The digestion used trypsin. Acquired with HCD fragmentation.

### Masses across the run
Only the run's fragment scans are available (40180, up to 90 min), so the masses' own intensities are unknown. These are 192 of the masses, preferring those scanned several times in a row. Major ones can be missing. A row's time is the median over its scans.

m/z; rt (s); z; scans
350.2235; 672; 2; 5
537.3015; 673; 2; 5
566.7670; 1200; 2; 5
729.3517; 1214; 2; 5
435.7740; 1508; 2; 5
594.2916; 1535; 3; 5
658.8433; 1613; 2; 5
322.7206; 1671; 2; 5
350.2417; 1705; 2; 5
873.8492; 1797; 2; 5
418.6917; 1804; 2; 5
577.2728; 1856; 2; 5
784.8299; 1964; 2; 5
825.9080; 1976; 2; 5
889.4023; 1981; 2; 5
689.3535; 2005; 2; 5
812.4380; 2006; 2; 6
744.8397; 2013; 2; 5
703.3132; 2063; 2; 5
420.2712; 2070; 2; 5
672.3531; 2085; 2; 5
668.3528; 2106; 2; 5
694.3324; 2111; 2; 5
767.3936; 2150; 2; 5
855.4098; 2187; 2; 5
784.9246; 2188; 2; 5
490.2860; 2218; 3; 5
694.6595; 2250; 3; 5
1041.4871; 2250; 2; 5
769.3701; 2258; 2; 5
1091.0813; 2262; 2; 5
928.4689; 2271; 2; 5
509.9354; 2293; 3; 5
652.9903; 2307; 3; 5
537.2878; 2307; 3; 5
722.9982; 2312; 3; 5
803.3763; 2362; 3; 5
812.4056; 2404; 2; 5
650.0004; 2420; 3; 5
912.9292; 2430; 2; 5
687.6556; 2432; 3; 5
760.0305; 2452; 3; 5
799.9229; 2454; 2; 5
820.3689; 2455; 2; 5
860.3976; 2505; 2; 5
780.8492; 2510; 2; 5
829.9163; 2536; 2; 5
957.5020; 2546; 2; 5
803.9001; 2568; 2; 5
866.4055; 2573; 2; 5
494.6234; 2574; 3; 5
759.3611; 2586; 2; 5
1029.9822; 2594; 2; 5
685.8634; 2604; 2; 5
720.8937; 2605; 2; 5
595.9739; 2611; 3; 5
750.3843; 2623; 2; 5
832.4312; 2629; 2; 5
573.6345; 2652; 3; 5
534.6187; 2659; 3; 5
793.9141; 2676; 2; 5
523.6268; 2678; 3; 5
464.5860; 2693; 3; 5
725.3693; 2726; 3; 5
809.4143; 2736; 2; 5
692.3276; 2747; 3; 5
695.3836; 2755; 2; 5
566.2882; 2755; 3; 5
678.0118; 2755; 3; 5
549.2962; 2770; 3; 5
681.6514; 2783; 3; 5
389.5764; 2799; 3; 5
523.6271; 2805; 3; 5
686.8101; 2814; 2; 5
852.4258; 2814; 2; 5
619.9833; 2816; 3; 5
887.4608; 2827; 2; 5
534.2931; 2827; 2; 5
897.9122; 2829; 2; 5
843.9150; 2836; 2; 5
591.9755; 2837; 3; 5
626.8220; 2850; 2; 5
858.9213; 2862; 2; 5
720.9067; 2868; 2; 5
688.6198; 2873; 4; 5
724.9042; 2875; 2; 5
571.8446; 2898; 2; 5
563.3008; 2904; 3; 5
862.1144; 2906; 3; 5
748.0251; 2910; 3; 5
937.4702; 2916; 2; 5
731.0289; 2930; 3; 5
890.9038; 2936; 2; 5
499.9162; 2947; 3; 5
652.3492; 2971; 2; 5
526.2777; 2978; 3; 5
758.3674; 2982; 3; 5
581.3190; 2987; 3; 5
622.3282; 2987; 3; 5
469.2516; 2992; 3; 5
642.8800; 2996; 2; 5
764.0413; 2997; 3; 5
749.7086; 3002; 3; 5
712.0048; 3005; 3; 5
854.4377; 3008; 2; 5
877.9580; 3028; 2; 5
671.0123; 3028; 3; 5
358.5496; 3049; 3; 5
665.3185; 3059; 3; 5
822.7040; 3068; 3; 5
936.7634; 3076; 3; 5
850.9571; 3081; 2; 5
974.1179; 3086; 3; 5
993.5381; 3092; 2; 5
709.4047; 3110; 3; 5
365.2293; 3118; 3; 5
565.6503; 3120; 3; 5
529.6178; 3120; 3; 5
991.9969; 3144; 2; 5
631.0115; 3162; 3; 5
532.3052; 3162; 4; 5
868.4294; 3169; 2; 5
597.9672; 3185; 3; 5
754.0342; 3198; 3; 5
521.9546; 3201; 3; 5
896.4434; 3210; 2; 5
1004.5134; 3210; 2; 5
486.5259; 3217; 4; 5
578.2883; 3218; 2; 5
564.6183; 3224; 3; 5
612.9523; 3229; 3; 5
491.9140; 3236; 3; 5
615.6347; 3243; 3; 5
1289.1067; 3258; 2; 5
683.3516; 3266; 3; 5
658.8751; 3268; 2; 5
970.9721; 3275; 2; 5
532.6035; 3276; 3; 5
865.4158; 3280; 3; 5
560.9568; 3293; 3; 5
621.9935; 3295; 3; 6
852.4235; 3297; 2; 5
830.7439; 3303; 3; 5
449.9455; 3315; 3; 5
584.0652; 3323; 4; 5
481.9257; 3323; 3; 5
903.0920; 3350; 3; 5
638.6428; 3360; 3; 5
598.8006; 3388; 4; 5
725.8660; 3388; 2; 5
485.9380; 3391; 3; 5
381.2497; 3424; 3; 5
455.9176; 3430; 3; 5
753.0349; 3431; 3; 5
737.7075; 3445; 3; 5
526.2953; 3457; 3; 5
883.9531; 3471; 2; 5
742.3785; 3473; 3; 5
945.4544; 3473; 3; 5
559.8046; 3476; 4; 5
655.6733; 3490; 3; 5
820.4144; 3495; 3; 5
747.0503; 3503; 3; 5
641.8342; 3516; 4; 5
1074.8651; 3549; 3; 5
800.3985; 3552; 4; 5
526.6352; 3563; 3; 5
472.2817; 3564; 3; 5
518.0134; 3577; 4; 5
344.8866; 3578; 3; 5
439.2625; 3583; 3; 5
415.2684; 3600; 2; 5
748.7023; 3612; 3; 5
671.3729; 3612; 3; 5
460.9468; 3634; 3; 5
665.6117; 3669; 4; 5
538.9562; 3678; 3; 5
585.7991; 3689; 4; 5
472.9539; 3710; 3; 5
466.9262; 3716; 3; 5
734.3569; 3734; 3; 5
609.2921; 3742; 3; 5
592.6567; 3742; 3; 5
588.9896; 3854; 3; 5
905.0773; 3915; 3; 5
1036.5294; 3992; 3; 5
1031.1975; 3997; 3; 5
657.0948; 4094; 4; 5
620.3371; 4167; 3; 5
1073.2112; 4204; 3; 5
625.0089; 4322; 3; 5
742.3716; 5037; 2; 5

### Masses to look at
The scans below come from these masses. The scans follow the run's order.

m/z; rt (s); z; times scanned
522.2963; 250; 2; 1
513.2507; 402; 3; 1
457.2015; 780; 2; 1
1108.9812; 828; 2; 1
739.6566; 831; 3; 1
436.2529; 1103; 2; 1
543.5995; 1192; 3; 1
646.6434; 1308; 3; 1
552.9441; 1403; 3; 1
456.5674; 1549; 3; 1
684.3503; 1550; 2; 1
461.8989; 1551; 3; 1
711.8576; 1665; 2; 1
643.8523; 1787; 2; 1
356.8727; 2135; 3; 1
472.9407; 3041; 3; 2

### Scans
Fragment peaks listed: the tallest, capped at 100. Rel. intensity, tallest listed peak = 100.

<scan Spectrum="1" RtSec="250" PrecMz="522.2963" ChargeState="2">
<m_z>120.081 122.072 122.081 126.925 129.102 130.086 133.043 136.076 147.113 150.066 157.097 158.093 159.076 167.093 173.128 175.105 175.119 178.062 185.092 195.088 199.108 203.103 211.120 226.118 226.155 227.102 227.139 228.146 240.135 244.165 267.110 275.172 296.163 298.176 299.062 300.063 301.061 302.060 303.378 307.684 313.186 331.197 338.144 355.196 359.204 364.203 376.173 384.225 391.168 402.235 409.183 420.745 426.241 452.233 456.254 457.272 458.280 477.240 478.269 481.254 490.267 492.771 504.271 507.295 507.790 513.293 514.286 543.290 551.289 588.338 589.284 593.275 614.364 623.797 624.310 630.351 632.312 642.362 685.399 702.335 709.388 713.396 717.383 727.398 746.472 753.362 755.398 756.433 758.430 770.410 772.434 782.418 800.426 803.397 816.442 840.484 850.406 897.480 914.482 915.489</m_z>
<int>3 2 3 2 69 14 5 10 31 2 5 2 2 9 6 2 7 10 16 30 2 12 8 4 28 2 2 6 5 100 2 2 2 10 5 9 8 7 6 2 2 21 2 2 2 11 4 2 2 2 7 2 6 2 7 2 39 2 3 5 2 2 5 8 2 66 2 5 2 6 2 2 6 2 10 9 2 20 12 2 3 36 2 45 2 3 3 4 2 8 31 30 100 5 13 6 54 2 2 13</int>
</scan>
Top candidate: ARVESVASPK
Assignment confidence: high, 99%
Matched peaks: [(147.113, "y1"), (244.165, "y2"), (331.197, "y3"), (402.235, "y4"), (588.338, "y6"), (717.383, "y7"), (816.442, "y8"), (228.146, "b2"), (456.254, "b4"), (543.290, "b5"), (642.362, "b6"), (713.396, "b7"), (800.426, "b8"), (897.480, "b9"), (129.102, "y1-18"), (130.086, "y1-17"), (226.155, "y2-18"), (227.139, "y2-17"), (313.186, "y3-18"), (384.225, "y4-18"), (478.269, "y9-17^2"), (211.120, "b2-17"), (782.418, "b8-18"), (614.364, "a6"), (685.399, "a7"), (772.434, "a8"), (513.293, "p-18^2"), (157.097, "internal-SP-28"), (159.076, "internal-AS"), (185.092, "internal-SP"), (355.196, "internal-VASP")]

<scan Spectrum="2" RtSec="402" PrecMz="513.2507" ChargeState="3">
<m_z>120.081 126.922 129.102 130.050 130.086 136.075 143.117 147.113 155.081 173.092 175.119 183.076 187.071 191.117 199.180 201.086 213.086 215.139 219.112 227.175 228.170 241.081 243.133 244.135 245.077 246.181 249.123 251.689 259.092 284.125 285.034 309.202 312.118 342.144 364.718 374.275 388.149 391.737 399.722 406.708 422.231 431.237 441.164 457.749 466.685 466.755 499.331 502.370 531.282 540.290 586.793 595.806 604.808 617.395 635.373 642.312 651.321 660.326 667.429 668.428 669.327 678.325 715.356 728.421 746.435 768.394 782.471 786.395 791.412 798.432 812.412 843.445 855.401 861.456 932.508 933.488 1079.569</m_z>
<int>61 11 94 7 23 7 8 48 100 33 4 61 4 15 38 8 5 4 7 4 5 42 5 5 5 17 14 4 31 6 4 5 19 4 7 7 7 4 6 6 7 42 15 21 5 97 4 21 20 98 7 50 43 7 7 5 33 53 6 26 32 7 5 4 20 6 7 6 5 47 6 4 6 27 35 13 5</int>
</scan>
Top candidate: EAEEFADEDKKVK
Assignment confidence: high, 99%
Matched peaks: [(147.113, "y1"), (246.181, "y2"), (374.275, "y3"), (502.370, "y4"), (251.689, "y4^2"), (617.395, "y5"), (309.202, "y5^2"), (746.435, "y6"), (861.456, "y7"), (431.237, "y7^2"), (932.508, "y8"), (466.755, "y8^2"), (1079.569, "y9"), (540.290, "y9^2"), (604.808, "y10^2"), (669.327, "y11^2"), (201.086, "b2"), (129.102, "y1-18"), (130.086, "y1-17"), (228.170, "y2-18"), (728.421, "y6-18"), (364.718, "y6-18^2"), (422.231, "y7-18^2"), (457.749, "y8-18^2"), (531.282, "y9-18^2"), (595.806, "y10-18^2"), (660.326, "y11-18^2"), (183.076, "b2-18"), (312.118, "b3-18"), (441.164, "b4-18"), (173.092, "a2"), (187.071, "internal-AD"), (191.117, "internal-FA-28"), (219.112, "internal-FA"), (241.081, "internal-EE-18"), (245.077, "internal-DE"), (259.092, "internal-EE"), (120.081, "Imm-F")]

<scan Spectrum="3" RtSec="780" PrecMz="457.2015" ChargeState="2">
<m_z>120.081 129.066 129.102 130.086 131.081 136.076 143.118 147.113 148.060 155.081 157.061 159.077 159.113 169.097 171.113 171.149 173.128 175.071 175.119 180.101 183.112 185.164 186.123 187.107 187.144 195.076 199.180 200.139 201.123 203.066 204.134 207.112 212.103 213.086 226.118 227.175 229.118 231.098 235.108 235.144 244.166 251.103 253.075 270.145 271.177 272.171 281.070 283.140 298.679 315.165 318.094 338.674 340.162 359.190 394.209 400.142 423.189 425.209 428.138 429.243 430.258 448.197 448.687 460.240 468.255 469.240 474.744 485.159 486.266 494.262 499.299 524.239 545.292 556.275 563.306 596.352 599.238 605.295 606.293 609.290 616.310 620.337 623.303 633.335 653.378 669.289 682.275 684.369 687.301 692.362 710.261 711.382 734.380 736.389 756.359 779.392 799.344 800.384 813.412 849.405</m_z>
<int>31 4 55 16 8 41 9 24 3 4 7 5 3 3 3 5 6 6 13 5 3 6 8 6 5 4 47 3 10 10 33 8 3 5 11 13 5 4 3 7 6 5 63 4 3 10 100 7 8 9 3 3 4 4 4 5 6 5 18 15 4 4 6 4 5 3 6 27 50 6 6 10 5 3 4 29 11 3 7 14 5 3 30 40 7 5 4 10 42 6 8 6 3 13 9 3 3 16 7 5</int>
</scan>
Top candidate: C[Pyro-carbamidomethyl]HFGPQGK
Assignment confidence: medium, 75%
Matched peaks: [(147.113, "y1"), (204.134, "y2"), (429.243, "y4"), (486.266, "y5"), (633.335, "y6"), (281.070, "b2"), (428.138, "b3"), (485.159, "b4"), (129.102, "y1-18"), (130.086, "y1-17"), (186.123, "y2-18"), (187.107, "y2-17"), (315.165, "y3-17"), (469.240, "y5-17"), (616.310, "y6-17"), (253.075, "a2"), (400.142, "a3"), (448.197, "p-18^2"), (448.687, "p-17^2"), (283.140, "internal-GPQ"), (340.162, "internal-GPQG"), (120.081, "Imm-F")]

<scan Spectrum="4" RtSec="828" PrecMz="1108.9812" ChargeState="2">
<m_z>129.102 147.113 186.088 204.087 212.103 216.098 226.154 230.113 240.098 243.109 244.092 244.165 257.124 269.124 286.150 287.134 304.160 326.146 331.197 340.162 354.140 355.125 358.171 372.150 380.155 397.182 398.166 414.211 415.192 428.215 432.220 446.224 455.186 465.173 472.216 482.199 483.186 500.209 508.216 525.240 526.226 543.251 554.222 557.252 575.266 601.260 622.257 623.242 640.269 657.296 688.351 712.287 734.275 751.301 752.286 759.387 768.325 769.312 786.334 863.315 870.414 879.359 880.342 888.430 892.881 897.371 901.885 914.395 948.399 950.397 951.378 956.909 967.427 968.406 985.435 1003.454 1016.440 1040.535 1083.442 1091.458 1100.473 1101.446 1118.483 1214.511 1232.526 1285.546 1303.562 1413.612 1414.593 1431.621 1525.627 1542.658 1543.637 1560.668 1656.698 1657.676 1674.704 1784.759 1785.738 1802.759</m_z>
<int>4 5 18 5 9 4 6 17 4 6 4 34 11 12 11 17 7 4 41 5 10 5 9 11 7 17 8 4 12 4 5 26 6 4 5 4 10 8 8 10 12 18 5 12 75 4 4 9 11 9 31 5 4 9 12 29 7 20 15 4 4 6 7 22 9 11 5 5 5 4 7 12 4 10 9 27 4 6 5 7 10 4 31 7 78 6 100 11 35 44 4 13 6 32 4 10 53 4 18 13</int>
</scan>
Top candidate: ANTQQNEQANDDEAIEDSPK
Assignment confidence: high, 99%
Matched peaks: [(147.113, "y1"), (244.165, "y2"), (331.197, "y3"), (446.224, "y4"), (575.266, "y5"), (688.351, "y6"), (759.387, "y7"), (888.430, "y8"), (1003.454, "y9"), (1118.483, "y10"), (1232.526, "y11"), (1303.562, "y12"), (1431.621, "y13"), (1560.668, "y14"), (1674.704, "y15"), (1802.759, "y16"), (901.885, "y16^2"), (1016.440, "y18^2"), (186.088, "b2"), (287.134, "b3"), (415.192, "b4"), (543.251, "b5"), (657.296, "b6"), (786.334, "b7"), (914.395, "b8"), (985.435, "b9"), (1214.511, "b11"), (129.102, "y1-18"), (226.154, "y2-18"), (428.215, "y4-18"), (557.252, "y5-18"), (870.414, "y8-18"), (1101.446, "y10-17"), (1285.546, "y12-18"), (1413.612, "y13-18"), (1414.593, "y13-17"), (1542.658, "y14-18"), (1543.637, "y14-17"), (1656.698, "y15-18"), (1657.676, "y15-17"), (1784.759, "y16-18"), (1785.738, "y16-17"), (892.881, "y16-18^2"), (956.909, "y17-18^2"), (269.124, "b3-18"), (397.182, "b4-18"), (398.166, "b4-17"), (525.240, "b5-18"), (526.226, "b5-17"), (640.269, "b6-17"), (768.325, "b7-18"), (769.312, "b7-17"), (897.371, "b8-17"), (967.427, "b9-18"), (968.406, "b9-17"), (1100.473, "p-17^2"), (212.103, "internal-TQ-18"), (216.098, "internal-NT"), (230.113, "internal-TQ"), (243.109, "internal-QN"), (244.092, "internal-NE"), (257.124, "internal-QQ"), (340.162, "internal-TQQ-18"), (354.140, "internal-QNE-18"), (358.171, "internal-TQQ"), (372.150, "internal-QNE"), (472.216, "internal-NTQQ"), (500.209, "internal-QQNE")]

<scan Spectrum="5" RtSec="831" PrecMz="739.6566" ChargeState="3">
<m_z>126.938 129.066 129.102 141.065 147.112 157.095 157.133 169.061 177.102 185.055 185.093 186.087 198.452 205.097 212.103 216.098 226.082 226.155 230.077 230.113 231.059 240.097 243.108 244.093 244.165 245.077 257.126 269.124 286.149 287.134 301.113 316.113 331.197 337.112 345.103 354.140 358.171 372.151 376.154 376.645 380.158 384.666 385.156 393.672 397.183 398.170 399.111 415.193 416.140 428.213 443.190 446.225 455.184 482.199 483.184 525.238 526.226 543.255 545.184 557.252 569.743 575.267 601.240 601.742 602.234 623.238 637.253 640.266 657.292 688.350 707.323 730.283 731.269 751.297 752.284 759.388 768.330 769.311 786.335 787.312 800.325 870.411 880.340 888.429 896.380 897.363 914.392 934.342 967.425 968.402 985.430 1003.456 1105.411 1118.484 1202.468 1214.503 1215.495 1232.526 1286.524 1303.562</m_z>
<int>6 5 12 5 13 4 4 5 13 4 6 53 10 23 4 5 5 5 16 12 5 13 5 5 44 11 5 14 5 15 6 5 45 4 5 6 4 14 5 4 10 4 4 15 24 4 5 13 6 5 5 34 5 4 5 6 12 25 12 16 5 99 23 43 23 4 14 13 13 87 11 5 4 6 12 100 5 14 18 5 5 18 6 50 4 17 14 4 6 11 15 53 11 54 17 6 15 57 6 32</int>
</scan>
Same neutral mass as scan 4, in a different charge state and at about the same time. The peaks in common include that scan's y5, y6, y7, y8, y9, y10, y11 and y12.
Top candidate: ANTQQNEQANDDEAIEDSPK
Assignment confidence: high, 99%
Matched peaks: [(147.112, "y1"), (244.165, "y2"), (331.197, "y3"), (446.225, "y4"), (575.267, "y5"), (688.350, "y6"), (759.388, "y7"), (888.429, "y8"), (1003.456, "y9"), (1118.484, "y10"), (1232.526, "y11"), (1303.562, "y12"), (186.087, "b2"), (287.134, "b3"), (415.193, "b4"), (543.255, "b5"), (657.292, "b6"), (786.335, "b7"), (914.392, "b8"), (985.430, "b9"), (1214.503, "b11"), (129.102, "y1-18"), (226.155, "y2-18"), (157.095, "y3-18^2"), (428.213, "y4-18"), (557.252, "y5-18"), (870.411, "y8-18"), (1215.495, "y11-17"), (1286.524, "y12-17"), (169.061, "b2-17"), (269.124, "b3-18"), (397.183, "b4-18"), (398.170, "b4-17"), (525.238, "b5-18"), (526.226, "b5-17"), (640.266, "b6-17"), (768.330, "b7-18"), (769.311, "b7-17"), (896.380, "b8-18"), (897.363, "b8-17"), (967.425, "b9-18"), (968.402, "b9-17"), (185.093, "internal-SP"), (212.103, "internal-TQ-18"), (216.098, "internal-NT"), (226.082, "internal-NE-18"), (230.077, "internal-ND"), (230.113, "internal-TQ"), (231.059, "internal-DD"), (243.108, "internal-QN"), (244.093, "internal-NE"), (245.077, "internal-DE"), (257.126, "internal-QQ"), (301.113, "internal-AND"), (316.113, "internal-DEA"), (345.103, "internal-NDD"), (354.140, "internal-QNE-18"), (358.171, "internal-TQQ"), (372.151, "internal-QNE"), (416.140, "internal-ANDD"), (443.190, "internal-NEQA")]

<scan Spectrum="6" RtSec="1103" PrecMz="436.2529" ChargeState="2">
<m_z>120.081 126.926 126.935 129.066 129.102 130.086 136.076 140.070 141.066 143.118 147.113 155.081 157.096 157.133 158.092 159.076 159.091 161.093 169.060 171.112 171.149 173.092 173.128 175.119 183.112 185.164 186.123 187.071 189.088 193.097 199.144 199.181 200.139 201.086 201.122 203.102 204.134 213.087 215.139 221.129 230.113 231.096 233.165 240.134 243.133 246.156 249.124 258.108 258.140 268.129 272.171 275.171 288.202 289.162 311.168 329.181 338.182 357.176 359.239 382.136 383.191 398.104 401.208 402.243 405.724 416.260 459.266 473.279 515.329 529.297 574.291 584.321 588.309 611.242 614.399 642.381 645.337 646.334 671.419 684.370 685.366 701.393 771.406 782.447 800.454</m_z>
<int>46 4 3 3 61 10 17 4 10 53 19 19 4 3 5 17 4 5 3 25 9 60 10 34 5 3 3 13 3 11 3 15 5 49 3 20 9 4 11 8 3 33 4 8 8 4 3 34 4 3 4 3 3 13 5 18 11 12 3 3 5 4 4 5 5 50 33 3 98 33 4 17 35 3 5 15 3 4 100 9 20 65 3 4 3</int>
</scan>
Top candidate: AEGVVGIAR
Assignment confidence: fairly high, 95%
Matched peaks: [(175.119, "y1"), (246.156, "y2"), (359.239, "y3"), (416.260, "y4"), (515.329, "y5"), (614.399, "y6"), (671.419, "y7"), (800.454, "y8"), (201.086, "b2"), (258.108, "b3"), (357.176, "b4"), (158.092, "y1-17"), (782.447, "y8-18"), (173.092, "a2"), (230.113, "a3"), (329.181, "a4")]

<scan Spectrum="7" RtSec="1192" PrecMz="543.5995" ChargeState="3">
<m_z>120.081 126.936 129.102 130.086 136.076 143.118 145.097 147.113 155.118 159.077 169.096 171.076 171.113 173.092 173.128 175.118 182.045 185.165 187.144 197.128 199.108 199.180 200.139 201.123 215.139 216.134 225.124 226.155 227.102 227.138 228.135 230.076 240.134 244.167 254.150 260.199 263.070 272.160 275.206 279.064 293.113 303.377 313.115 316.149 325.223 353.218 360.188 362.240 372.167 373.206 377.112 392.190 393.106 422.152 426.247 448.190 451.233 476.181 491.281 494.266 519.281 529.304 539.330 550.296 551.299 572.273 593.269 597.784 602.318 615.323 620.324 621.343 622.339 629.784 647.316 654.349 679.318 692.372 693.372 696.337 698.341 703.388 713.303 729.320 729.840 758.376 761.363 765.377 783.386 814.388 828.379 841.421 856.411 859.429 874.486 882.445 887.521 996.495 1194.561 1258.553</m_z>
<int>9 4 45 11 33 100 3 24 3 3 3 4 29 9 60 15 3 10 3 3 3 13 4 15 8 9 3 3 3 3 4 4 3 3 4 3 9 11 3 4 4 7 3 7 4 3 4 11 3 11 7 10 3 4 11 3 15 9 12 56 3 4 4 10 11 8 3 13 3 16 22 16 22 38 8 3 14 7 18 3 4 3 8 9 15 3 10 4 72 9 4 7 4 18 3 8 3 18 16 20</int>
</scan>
Top candidate: GLTVDM[Oxidation]NVYEESKK
Assignment confidence: high, 99%
Matched peaks: [(147.113, "y1"), (275.206, "y2"), (362.240, "y3"), (491.281, "y4"), (620.324, "y5"), (783.386, "y6"), (882.445, "y7"), (996.495, "y8"), (572.273, "y9^2"), (1258.553, "y10"), (629.784, "y10^2"), (679.318, "y11^2"), (729.840, "y12^2"), (171.113, "b2"), (272.160, "b3"), (129.102, "y1-18"), (130.086, "y1-17"), (602.318, "y5-18"), (765.377, "y6-18"), (1194.561, "y10-64"), (597.784, "y10-64^2"), (647.316, "y11-64^2"), (254.150, "b3-18"), (353.218, "b4-18"), (729.320, "b7-18"), (143.118, "a2"), (244.167, "a3"), (173.128, "internal-TV-28"), (187.144, "internal-LT-28"), (197.128, "internal-LT-18"), (201.123, "internal-TV"), (215.139, "internal-LT"), (216.134, "internal-SK"), (263.070, "internal-DM[Oxidation]"), (293.113, "internal-YE"), (316.149, "internal-TVD"), (377.112, "internal-DM[Oxidation]N"), (422.152, "internal-YEE"), (476.181, "internal-VDM[Oxidation]N"), (136.076, "Imm-Y")]

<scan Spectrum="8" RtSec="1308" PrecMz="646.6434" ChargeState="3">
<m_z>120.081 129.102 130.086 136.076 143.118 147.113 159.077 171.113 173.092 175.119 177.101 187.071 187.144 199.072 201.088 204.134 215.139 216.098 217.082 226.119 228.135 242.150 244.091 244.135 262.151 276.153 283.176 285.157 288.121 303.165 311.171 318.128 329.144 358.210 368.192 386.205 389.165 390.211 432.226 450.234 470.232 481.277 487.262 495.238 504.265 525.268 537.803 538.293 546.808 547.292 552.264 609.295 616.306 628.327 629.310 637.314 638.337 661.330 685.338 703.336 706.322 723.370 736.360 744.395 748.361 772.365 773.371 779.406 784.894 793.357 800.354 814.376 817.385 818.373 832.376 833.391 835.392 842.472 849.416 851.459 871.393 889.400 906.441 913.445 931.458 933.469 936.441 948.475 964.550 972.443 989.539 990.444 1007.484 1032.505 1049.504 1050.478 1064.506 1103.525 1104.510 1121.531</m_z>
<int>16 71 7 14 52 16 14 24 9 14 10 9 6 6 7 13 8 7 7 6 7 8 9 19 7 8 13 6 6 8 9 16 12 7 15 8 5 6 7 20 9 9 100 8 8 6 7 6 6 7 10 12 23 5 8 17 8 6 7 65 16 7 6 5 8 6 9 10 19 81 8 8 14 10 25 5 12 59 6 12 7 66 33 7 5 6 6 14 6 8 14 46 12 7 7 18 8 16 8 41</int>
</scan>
Top candidate: GFKVDNSSLTGESEPQSR
Assignment confidence: high, 99%
Matched peaks: [(175.119, "y1"), (262.151, "y2"), (390.211, "y3"), (487.262, "y4"), (244.135, "y4^2"), (616.306, "y5"), (703.336, "y6"), (832.376, "y7"), (889.400, "y8"), (990.444, "y9"), (1103.525, "y10"), (552.264, "y10^2"), (547.292, "b5"), (661.330, "b6"), (748.361, "b7"), (835.392, "b8"), (948.475, "b9"), (525.268, "b10^2"), (470.232, "y4-17"), (814.376, "y7-18"), (871.393, "y8-18"), (972.443, "y9-18"), (817.385, "b8-18"), (818.373, "b8-17"), (931.458, "b9-17"), (1032.505, "b10-17"), (609.295, "b12-18^2"), (177.101, "a2"), (288.121, "internal-TGE"), (329.144, "internal-VDN"), (120.081, "Imm-F")]

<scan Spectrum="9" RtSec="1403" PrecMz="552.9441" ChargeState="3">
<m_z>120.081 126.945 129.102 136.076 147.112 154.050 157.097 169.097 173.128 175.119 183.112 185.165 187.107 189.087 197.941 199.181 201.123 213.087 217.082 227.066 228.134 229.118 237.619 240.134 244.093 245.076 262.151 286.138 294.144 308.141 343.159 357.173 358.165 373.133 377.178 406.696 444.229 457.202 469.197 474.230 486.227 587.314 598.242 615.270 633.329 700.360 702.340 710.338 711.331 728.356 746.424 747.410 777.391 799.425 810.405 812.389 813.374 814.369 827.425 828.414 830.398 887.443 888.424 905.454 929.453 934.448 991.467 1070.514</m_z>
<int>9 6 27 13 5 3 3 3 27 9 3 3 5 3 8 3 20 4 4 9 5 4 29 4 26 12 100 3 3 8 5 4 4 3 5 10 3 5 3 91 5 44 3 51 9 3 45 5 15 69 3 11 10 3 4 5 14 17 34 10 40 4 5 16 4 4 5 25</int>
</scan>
Top candidate: KNDQELVQDLPDSR
Assignment confidence: high, 99%
Matched peaks: [(175.119, "y1"), (262.151, "y2"), (377.178, "y3"), (474.230, "y4"), (237.619, "y4^2"), (587.314, "y5"), (702.340, "y6"), (830.398, "y7"), (486.227, "b4"), (615.270, "b5"), (308.141, "b5^2"), (728.356, "b6"), (827.425, "b7"), (1070.514, "b9"), (457.202, "y4-17"), (343.159, "y6-17^2"), (812.389, "y7-18"), (813.374, "y7-17"), (406.696, "y7-18^2"), (598.242, "b5-17"), (711.331, "b6-17"), (810.405, "b7-17"), (700.360, "a6"), (799.425, "a7"), (201.123, "internal-DL-28"), (213.087, "internal-PD"), (228.134, "internal-VQ"), (229.118, "internal-DL"), (244.093, "internal-DQ"), (357.173, "internal-QDL"), (373.133, "internal-DQE")]

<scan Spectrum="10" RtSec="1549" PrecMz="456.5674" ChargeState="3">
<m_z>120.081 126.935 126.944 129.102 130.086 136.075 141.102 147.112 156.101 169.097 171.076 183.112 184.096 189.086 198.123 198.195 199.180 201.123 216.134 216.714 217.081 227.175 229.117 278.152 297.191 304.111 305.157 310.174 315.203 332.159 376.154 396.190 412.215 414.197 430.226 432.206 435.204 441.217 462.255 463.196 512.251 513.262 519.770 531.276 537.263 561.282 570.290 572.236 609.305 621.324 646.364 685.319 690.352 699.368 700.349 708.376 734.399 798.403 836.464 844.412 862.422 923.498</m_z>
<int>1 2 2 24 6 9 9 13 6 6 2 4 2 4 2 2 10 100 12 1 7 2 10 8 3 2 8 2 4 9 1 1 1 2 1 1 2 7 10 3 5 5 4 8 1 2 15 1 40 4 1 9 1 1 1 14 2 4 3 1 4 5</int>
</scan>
Top candidate: DITDSKVPAYMK
Assignment confidence: high, 99%
Matched peaks: [(147.112, "y1"), (278.152, "y2"), (441.217, "y3"), (512.251, "y4"), (609.305, "y5"), (305.157, "y5^2"), (708.376, "y6"), (836.464, "y7"), (923.498, "y8"), (462.255, "y8^2"), (519.770, "y9^2"), (570.290, "y10^2"), (229.117, "b2"), (129.102, "y1-18"), (130.086, "y1-17"), (561.282, "y10-18^2"), (537.263, "b10-17^2"), (201.123, "a2"), (141.102, "internal-PA-28"), (169.097, "internal-PA"), (189.086, "internal-TD-28"), (198.123, "internal-SK-18"), (216.134, "internal-SK"), (217.081, "internal-TD"), (297.191, "internal-SKV-18"), (304.111, "internal-TDS"), (315.203, "internal-SKV"), (332.159, "internal-PAY"), (430.226, "internal-DSKV"), (432.206, "internal-TDSK"), (463.196, "internal-PAYM"), (136.075, "Imm-Y")]

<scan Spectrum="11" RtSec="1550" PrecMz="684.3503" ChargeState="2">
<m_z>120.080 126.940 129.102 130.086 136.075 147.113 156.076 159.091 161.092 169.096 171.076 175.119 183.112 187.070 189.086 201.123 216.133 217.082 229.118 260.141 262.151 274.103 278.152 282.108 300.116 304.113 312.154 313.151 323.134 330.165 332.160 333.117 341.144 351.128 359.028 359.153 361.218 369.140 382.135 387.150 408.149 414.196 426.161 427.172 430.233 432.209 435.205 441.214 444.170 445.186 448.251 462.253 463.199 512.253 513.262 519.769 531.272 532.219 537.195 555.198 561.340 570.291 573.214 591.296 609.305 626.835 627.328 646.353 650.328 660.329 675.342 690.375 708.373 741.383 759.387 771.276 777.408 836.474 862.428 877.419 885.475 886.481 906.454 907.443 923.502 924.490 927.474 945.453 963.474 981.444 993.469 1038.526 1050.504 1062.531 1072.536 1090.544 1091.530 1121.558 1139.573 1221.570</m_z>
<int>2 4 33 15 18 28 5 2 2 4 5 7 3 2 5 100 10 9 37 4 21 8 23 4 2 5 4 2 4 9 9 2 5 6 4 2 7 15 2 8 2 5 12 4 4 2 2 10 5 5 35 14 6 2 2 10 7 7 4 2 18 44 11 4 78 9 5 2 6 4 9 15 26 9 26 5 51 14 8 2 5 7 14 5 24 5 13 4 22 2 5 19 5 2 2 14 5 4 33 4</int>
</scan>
The same neutral mass as scan 10, in a different charge state and at about the same time. Shared peaks include scan 10's y4, y5, y6, y7, y8, y8^2, y9^2 and y10^2.
Top candidate: DITDSKVPAYMK
Assignment confidence: high, 99%
Matched peaks: [(147.113, "y1"), (278.152, "y2"), (441.214, "y3"), (512.253, "y4"), (609.305, "y5"), (708.373, "y6"), (836.474, "y7"), (923.502, "y8"), (462.253, "y8^2"), (1038.526, "y9"), (519.769, "y9^2"), (1139.573, "y10"), (570.291, "y10^2"), (626.835, "y11^2"), (229.118, "b2"), (330.165, "b3"), (445.186, "b4"), (532.219, "b5"), (759.387, "b7"), (927.474, "b9"), (1090.544, "b10"), (1221.570, "b11"), (129.102, "y1-18"), (130.086, "y1-17"), (260.141, "y2-18"), (1121.558, "y10-18"), (312.154, "b3-18"), (741.383, "b7-18"), (1072.536, "b10-18"), (201.123, "a2"), (675.342, "p-18^2"), (169.096, "internal-PA"), (189.086, "internal-TD-28"), (216.133, "internal-SK"), (217.082, "internal-TD"), (304.113, "internal-TDS"), (332.160, "internal-PAY"), (432.209, "internal-TDSK"), (463.199, "internal-PAYM"), (136.075, "Imm-Y")]

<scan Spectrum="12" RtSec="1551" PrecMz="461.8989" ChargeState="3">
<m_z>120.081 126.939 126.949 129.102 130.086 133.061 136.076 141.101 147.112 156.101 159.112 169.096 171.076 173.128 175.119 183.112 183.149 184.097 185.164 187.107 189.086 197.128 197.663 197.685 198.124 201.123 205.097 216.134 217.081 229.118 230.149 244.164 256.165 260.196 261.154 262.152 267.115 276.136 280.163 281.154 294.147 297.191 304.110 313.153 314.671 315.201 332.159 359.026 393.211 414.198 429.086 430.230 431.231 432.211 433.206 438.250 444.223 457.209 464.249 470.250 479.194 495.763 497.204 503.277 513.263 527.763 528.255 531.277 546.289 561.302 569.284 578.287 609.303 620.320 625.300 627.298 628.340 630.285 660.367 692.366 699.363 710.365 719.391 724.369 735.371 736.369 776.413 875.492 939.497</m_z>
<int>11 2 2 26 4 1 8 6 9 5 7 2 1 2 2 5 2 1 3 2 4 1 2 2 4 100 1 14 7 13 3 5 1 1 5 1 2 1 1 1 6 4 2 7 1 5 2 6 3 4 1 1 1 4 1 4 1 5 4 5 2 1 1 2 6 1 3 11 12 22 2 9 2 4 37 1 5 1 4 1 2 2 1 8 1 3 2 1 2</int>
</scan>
Against scan 11, this peptide measures about 15.99 Da heavier. The peaks in common include scan 11's b2 and y1. Shifted by that mass: scan 11's y2 to 294.147, y3 to 457.209, y5 to 625.300, y6 to 724.369, y8 to 939.497.
Top candidate: DITDSKVPAYM[Oxidation]K
Assignment confidence: high, 99%
Matched peaks: [(147.112, "y1"), (294.147, "y2"), (457.209, "y3"), (625.300, "y5"), (313.153, "y5^2"), (724.369, "y6"), (939.497, "y8"), (470.250, "y8^2"), (527.763, "y9^2"), (578.287, "y10^2"), (229.118, "b2"), (129.102, "y1-18"), (130.086, "y1-17"), (230.149, "y2-64"), (276.136, "y2-18"), (393.211, "y3-64"), (464.249, "y4-64"), (561.302, "y5-64"), (281.154, "y5-64^2"), (660.367, "y6-64"), (875.492, "y8-64"), (438.250, "y8-64^2"), (495.763, "y9-64^2"), (546.289, "y10-64^2"), (569.284, "y10-18^2"), (201.123, "a2"), (141.101, "internal-PA-28"), (169.096, "internal-PA"), (189.086, "internal-TD-28"), (197.128, "internal-VP"), (198.124, "internal-SK-18"), (216.134, "internal-SK"), (217.081, "internal-TD"), (297.191, "internal-SKV-18"), (304.110, "internal-TDS"), (315.201, "internal-SKV"), (332.159, "internal-PAY"), (430.230, "internal-DSKV"), (479.194, "internal-PAYM[Oxidation]"), (136.076, "Imm-Y")]

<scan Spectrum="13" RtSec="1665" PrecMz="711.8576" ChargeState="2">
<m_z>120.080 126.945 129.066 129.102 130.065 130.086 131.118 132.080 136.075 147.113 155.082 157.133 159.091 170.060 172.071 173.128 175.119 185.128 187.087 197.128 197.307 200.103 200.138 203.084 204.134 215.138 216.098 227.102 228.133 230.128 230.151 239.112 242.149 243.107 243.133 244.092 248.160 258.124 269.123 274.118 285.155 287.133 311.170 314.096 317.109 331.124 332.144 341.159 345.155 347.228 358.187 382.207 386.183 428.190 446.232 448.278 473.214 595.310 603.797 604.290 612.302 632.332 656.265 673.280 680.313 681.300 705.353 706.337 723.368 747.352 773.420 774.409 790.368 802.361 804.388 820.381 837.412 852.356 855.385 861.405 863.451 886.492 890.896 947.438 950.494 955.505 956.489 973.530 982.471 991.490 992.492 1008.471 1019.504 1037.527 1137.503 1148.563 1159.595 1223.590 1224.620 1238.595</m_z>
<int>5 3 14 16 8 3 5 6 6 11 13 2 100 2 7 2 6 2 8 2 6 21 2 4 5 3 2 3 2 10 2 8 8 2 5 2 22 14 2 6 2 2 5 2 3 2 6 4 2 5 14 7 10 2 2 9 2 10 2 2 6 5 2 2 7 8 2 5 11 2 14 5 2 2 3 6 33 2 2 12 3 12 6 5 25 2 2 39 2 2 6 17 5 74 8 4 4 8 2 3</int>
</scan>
Top candidate: GAAWSLNQM[Oxidation]TVTK
Assignment confidence: high, 99%
Matched peaks: [(147.113, "y1"), (248.160, "y2"), (347.228, "y3"), (448.278, "y4"), (595.310, "y5"), (723.368, "y6"), (837.412, "y7"), (950.494, "y8"), (1037.527, "y9"), (612.302, "y10^2"), (129.066, "b2"), (200.103, "b3"), (386.183, "b4"), (473.214, "b5"), (129.102, "y1-18"), (130.086, "y1-17"), (230.151, "y2-18"), (705.353, "y6-18"), (706.337, "y6-17"), (820.381, "y7-17"), (886.492, "y8-64"), (973.530, "y9-64"), (603.797, "y10-17^2"), (358.187, "a4"), (200.138, "internal-LN-28"), (228.133, "internal-LN"), (230.128, "internal-AW-28"), (243.107, "internal-NQ"), (258.124, "internal-AW"), (274.118, "internal-WS"), (345.155, "internal-AWS"), (159.091, "Imm-W")]

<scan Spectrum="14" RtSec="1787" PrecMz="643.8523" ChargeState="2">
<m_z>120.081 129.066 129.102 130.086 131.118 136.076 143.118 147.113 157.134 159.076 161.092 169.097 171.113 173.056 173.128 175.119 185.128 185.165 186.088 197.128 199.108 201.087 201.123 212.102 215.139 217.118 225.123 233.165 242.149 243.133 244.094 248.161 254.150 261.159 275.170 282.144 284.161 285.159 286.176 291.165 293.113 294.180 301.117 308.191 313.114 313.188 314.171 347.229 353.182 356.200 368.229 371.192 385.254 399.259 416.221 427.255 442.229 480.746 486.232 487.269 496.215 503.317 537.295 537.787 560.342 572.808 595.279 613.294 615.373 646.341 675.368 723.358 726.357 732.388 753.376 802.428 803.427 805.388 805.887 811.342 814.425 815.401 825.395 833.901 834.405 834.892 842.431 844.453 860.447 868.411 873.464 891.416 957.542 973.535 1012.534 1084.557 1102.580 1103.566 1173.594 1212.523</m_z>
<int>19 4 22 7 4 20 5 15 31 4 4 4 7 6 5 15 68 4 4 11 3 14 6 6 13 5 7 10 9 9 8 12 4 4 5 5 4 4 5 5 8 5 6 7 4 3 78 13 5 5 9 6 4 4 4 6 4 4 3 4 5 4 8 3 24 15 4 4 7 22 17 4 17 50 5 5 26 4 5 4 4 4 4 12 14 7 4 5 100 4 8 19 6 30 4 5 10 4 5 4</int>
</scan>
Top candidate: LAELGAGN[Deamidated]GGVVTK
Assignment confidence: high, 99%
Matched peaks: [(147.113, "y1"), (248.161, "y2"), (347.229, "y3"), (503.317, "y5"), (560.342, "y6"), (675.368, "y7"), (732.388, "y8"), (803.427, "y9"), (860.447, "y10"), (973.535, "y11"), (487.269, "y11^2"), (1102.580, "y12"), (185.128, "b2"), (314.171, "b3"), (427.255, "b4"), (129.102, "y1-18"), (130.086, "y1-17"), (842.431, "y10-18"), (1084.557, "y12-18"), (157.134, "a2"), (286.176, "a3"), (399.259, "a4"), (129.066, "internal-GA"), (143.118, "internal-LG-28"), (171.113, "internal-LG"), (173.056, "internal-GN[Deamidated]"), (173.128, "internal-VT-28"), (186.088, "internal-GAG"), (201.087, "internal-AE"), (201.123, "internal-VT"), (215.139, "internal-EL-28"), (225.123, "internal-EL-18"), (242.149, "internal-LGA"), (243.133, "internal-EL"), (244.094, "internal-AGN[Deamidated]"), (313.188, "internal-GGVV"), (371.192, "internal-AELG")]

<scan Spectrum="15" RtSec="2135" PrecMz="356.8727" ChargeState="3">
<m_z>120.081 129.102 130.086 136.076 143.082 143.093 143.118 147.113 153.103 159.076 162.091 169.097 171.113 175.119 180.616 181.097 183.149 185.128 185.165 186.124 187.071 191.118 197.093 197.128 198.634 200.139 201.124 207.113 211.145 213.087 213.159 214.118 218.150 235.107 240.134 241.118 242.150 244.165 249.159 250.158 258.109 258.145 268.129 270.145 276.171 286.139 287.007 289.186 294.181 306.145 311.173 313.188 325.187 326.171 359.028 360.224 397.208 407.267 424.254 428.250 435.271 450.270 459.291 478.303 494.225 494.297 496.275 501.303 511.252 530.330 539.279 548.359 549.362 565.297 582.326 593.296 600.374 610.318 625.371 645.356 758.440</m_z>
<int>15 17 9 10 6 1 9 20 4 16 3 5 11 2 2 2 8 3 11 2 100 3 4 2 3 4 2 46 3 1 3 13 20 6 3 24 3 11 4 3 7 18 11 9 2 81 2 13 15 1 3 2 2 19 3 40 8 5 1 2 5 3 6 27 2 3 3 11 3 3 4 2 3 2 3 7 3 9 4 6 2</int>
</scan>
Top candidate: VNPLDAVAAAK
Assignment confidence: high, 99%
Matched peaks: [(147.113, "y1"), (218.150, "y2"), (289.186, "y3"), (360.224, "y4"), (180.616, "y4^2"), (459.291, "y5"), (530.330, "y6"), (645.356, "y7"), (758.440, "y8"), (428.250, "y9^2"), (214.118, "b2"), (311.173, "b3"), (424.254, "b4"), (539.279, "b5"), (610.318, "b6"), (129.102, "y1-18"), (130.086, "y1-17"), (200.139, "y2-18"), (201.124, "y2-17"), (197.093, "b2-17"), (593.296, "b6-17"), (186.124, "a2"), (582.326, "a6"), (242.150, "internal-AVA"), (286.139, "internal-DAV"), (313.188, "internal-AVAA"), (325.187, "internal-NPL"), (326.171, "internal-PLD"), (397.208, "internal-PLDA"), (496.275, "internal-PLDAV")]

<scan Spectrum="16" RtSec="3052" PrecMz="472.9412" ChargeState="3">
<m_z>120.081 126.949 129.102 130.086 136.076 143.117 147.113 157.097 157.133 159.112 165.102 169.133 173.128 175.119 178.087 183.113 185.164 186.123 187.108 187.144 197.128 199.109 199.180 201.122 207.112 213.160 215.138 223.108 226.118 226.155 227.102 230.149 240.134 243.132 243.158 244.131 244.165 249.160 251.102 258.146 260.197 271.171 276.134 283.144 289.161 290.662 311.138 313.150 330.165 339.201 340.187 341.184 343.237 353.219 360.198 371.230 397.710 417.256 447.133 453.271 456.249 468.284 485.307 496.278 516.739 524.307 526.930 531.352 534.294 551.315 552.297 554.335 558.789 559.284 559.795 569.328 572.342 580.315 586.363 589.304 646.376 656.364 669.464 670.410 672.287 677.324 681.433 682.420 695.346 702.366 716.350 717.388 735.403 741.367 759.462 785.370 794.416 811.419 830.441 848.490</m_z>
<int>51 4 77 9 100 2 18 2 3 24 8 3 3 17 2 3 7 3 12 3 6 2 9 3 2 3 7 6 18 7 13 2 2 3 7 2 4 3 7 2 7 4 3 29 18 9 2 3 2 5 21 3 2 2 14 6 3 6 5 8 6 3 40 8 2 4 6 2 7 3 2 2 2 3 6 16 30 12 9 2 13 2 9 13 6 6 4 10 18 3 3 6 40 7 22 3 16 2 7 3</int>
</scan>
Top candidate: TKPELLYSPQLK
Assignment confidence: high, 99%
Matched peaks: [(147.113, "y1"), (260.197, "y2"), (485.307, "y4"), (243.158, "y4^2"), (572.342, "y5"), (735.403, "y6"), (848.490, "y7"), (230.149, "b2"), (456.249, "b4"), (569.328, "b5"), (682.420, "b6"), (129.102, "y1-18"), (130.086, "y1-17"), (371.230, "y3-17"), (468.284, "y4-17"), (554.335, "y5-18"), (717.388, "y6-18"), (551.315, "b5-18"), (552.297, "b5-17"), (313.150, "internal-SPQ"), (339.201, "internal-PQL"), (340.187, "internal-PEL"), (453.271, "internal-PELL"), (136.076, "Imm-Y")]

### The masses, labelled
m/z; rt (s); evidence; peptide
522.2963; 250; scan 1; ARVESVASPK
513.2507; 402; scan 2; EAEEFADEDKKVK
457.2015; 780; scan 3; C[Pyro-carbamidomethyl]HFGPQGK (uncertain)
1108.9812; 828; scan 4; ANTQQNEQANDDEAIEDSPK
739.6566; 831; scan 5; ANTQQNEQANDDEAIEDSPK
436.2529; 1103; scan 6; AEGVVGIAR
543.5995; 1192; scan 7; GLTVDM[Oxidation]NVYEESKK
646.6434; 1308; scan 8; GFKVDNSSLTGESEPQSR
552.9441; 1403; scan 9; KNDQELVQDLPDSR
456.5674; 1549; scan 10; DITDSKVPAYMK
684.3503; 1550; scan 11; DITDSKVPAYMK
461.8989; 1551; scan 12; DITDSKVPAYM[Oxidation]K
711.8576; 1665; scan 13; GAAWSLNQM[Oxidation]TVTK
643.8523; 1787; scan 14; LAELGAGN[Deamidated]GGVVTK
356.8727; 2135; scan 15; VNPLDAVAAAK
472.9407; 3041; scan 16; TKPELLYSPQLK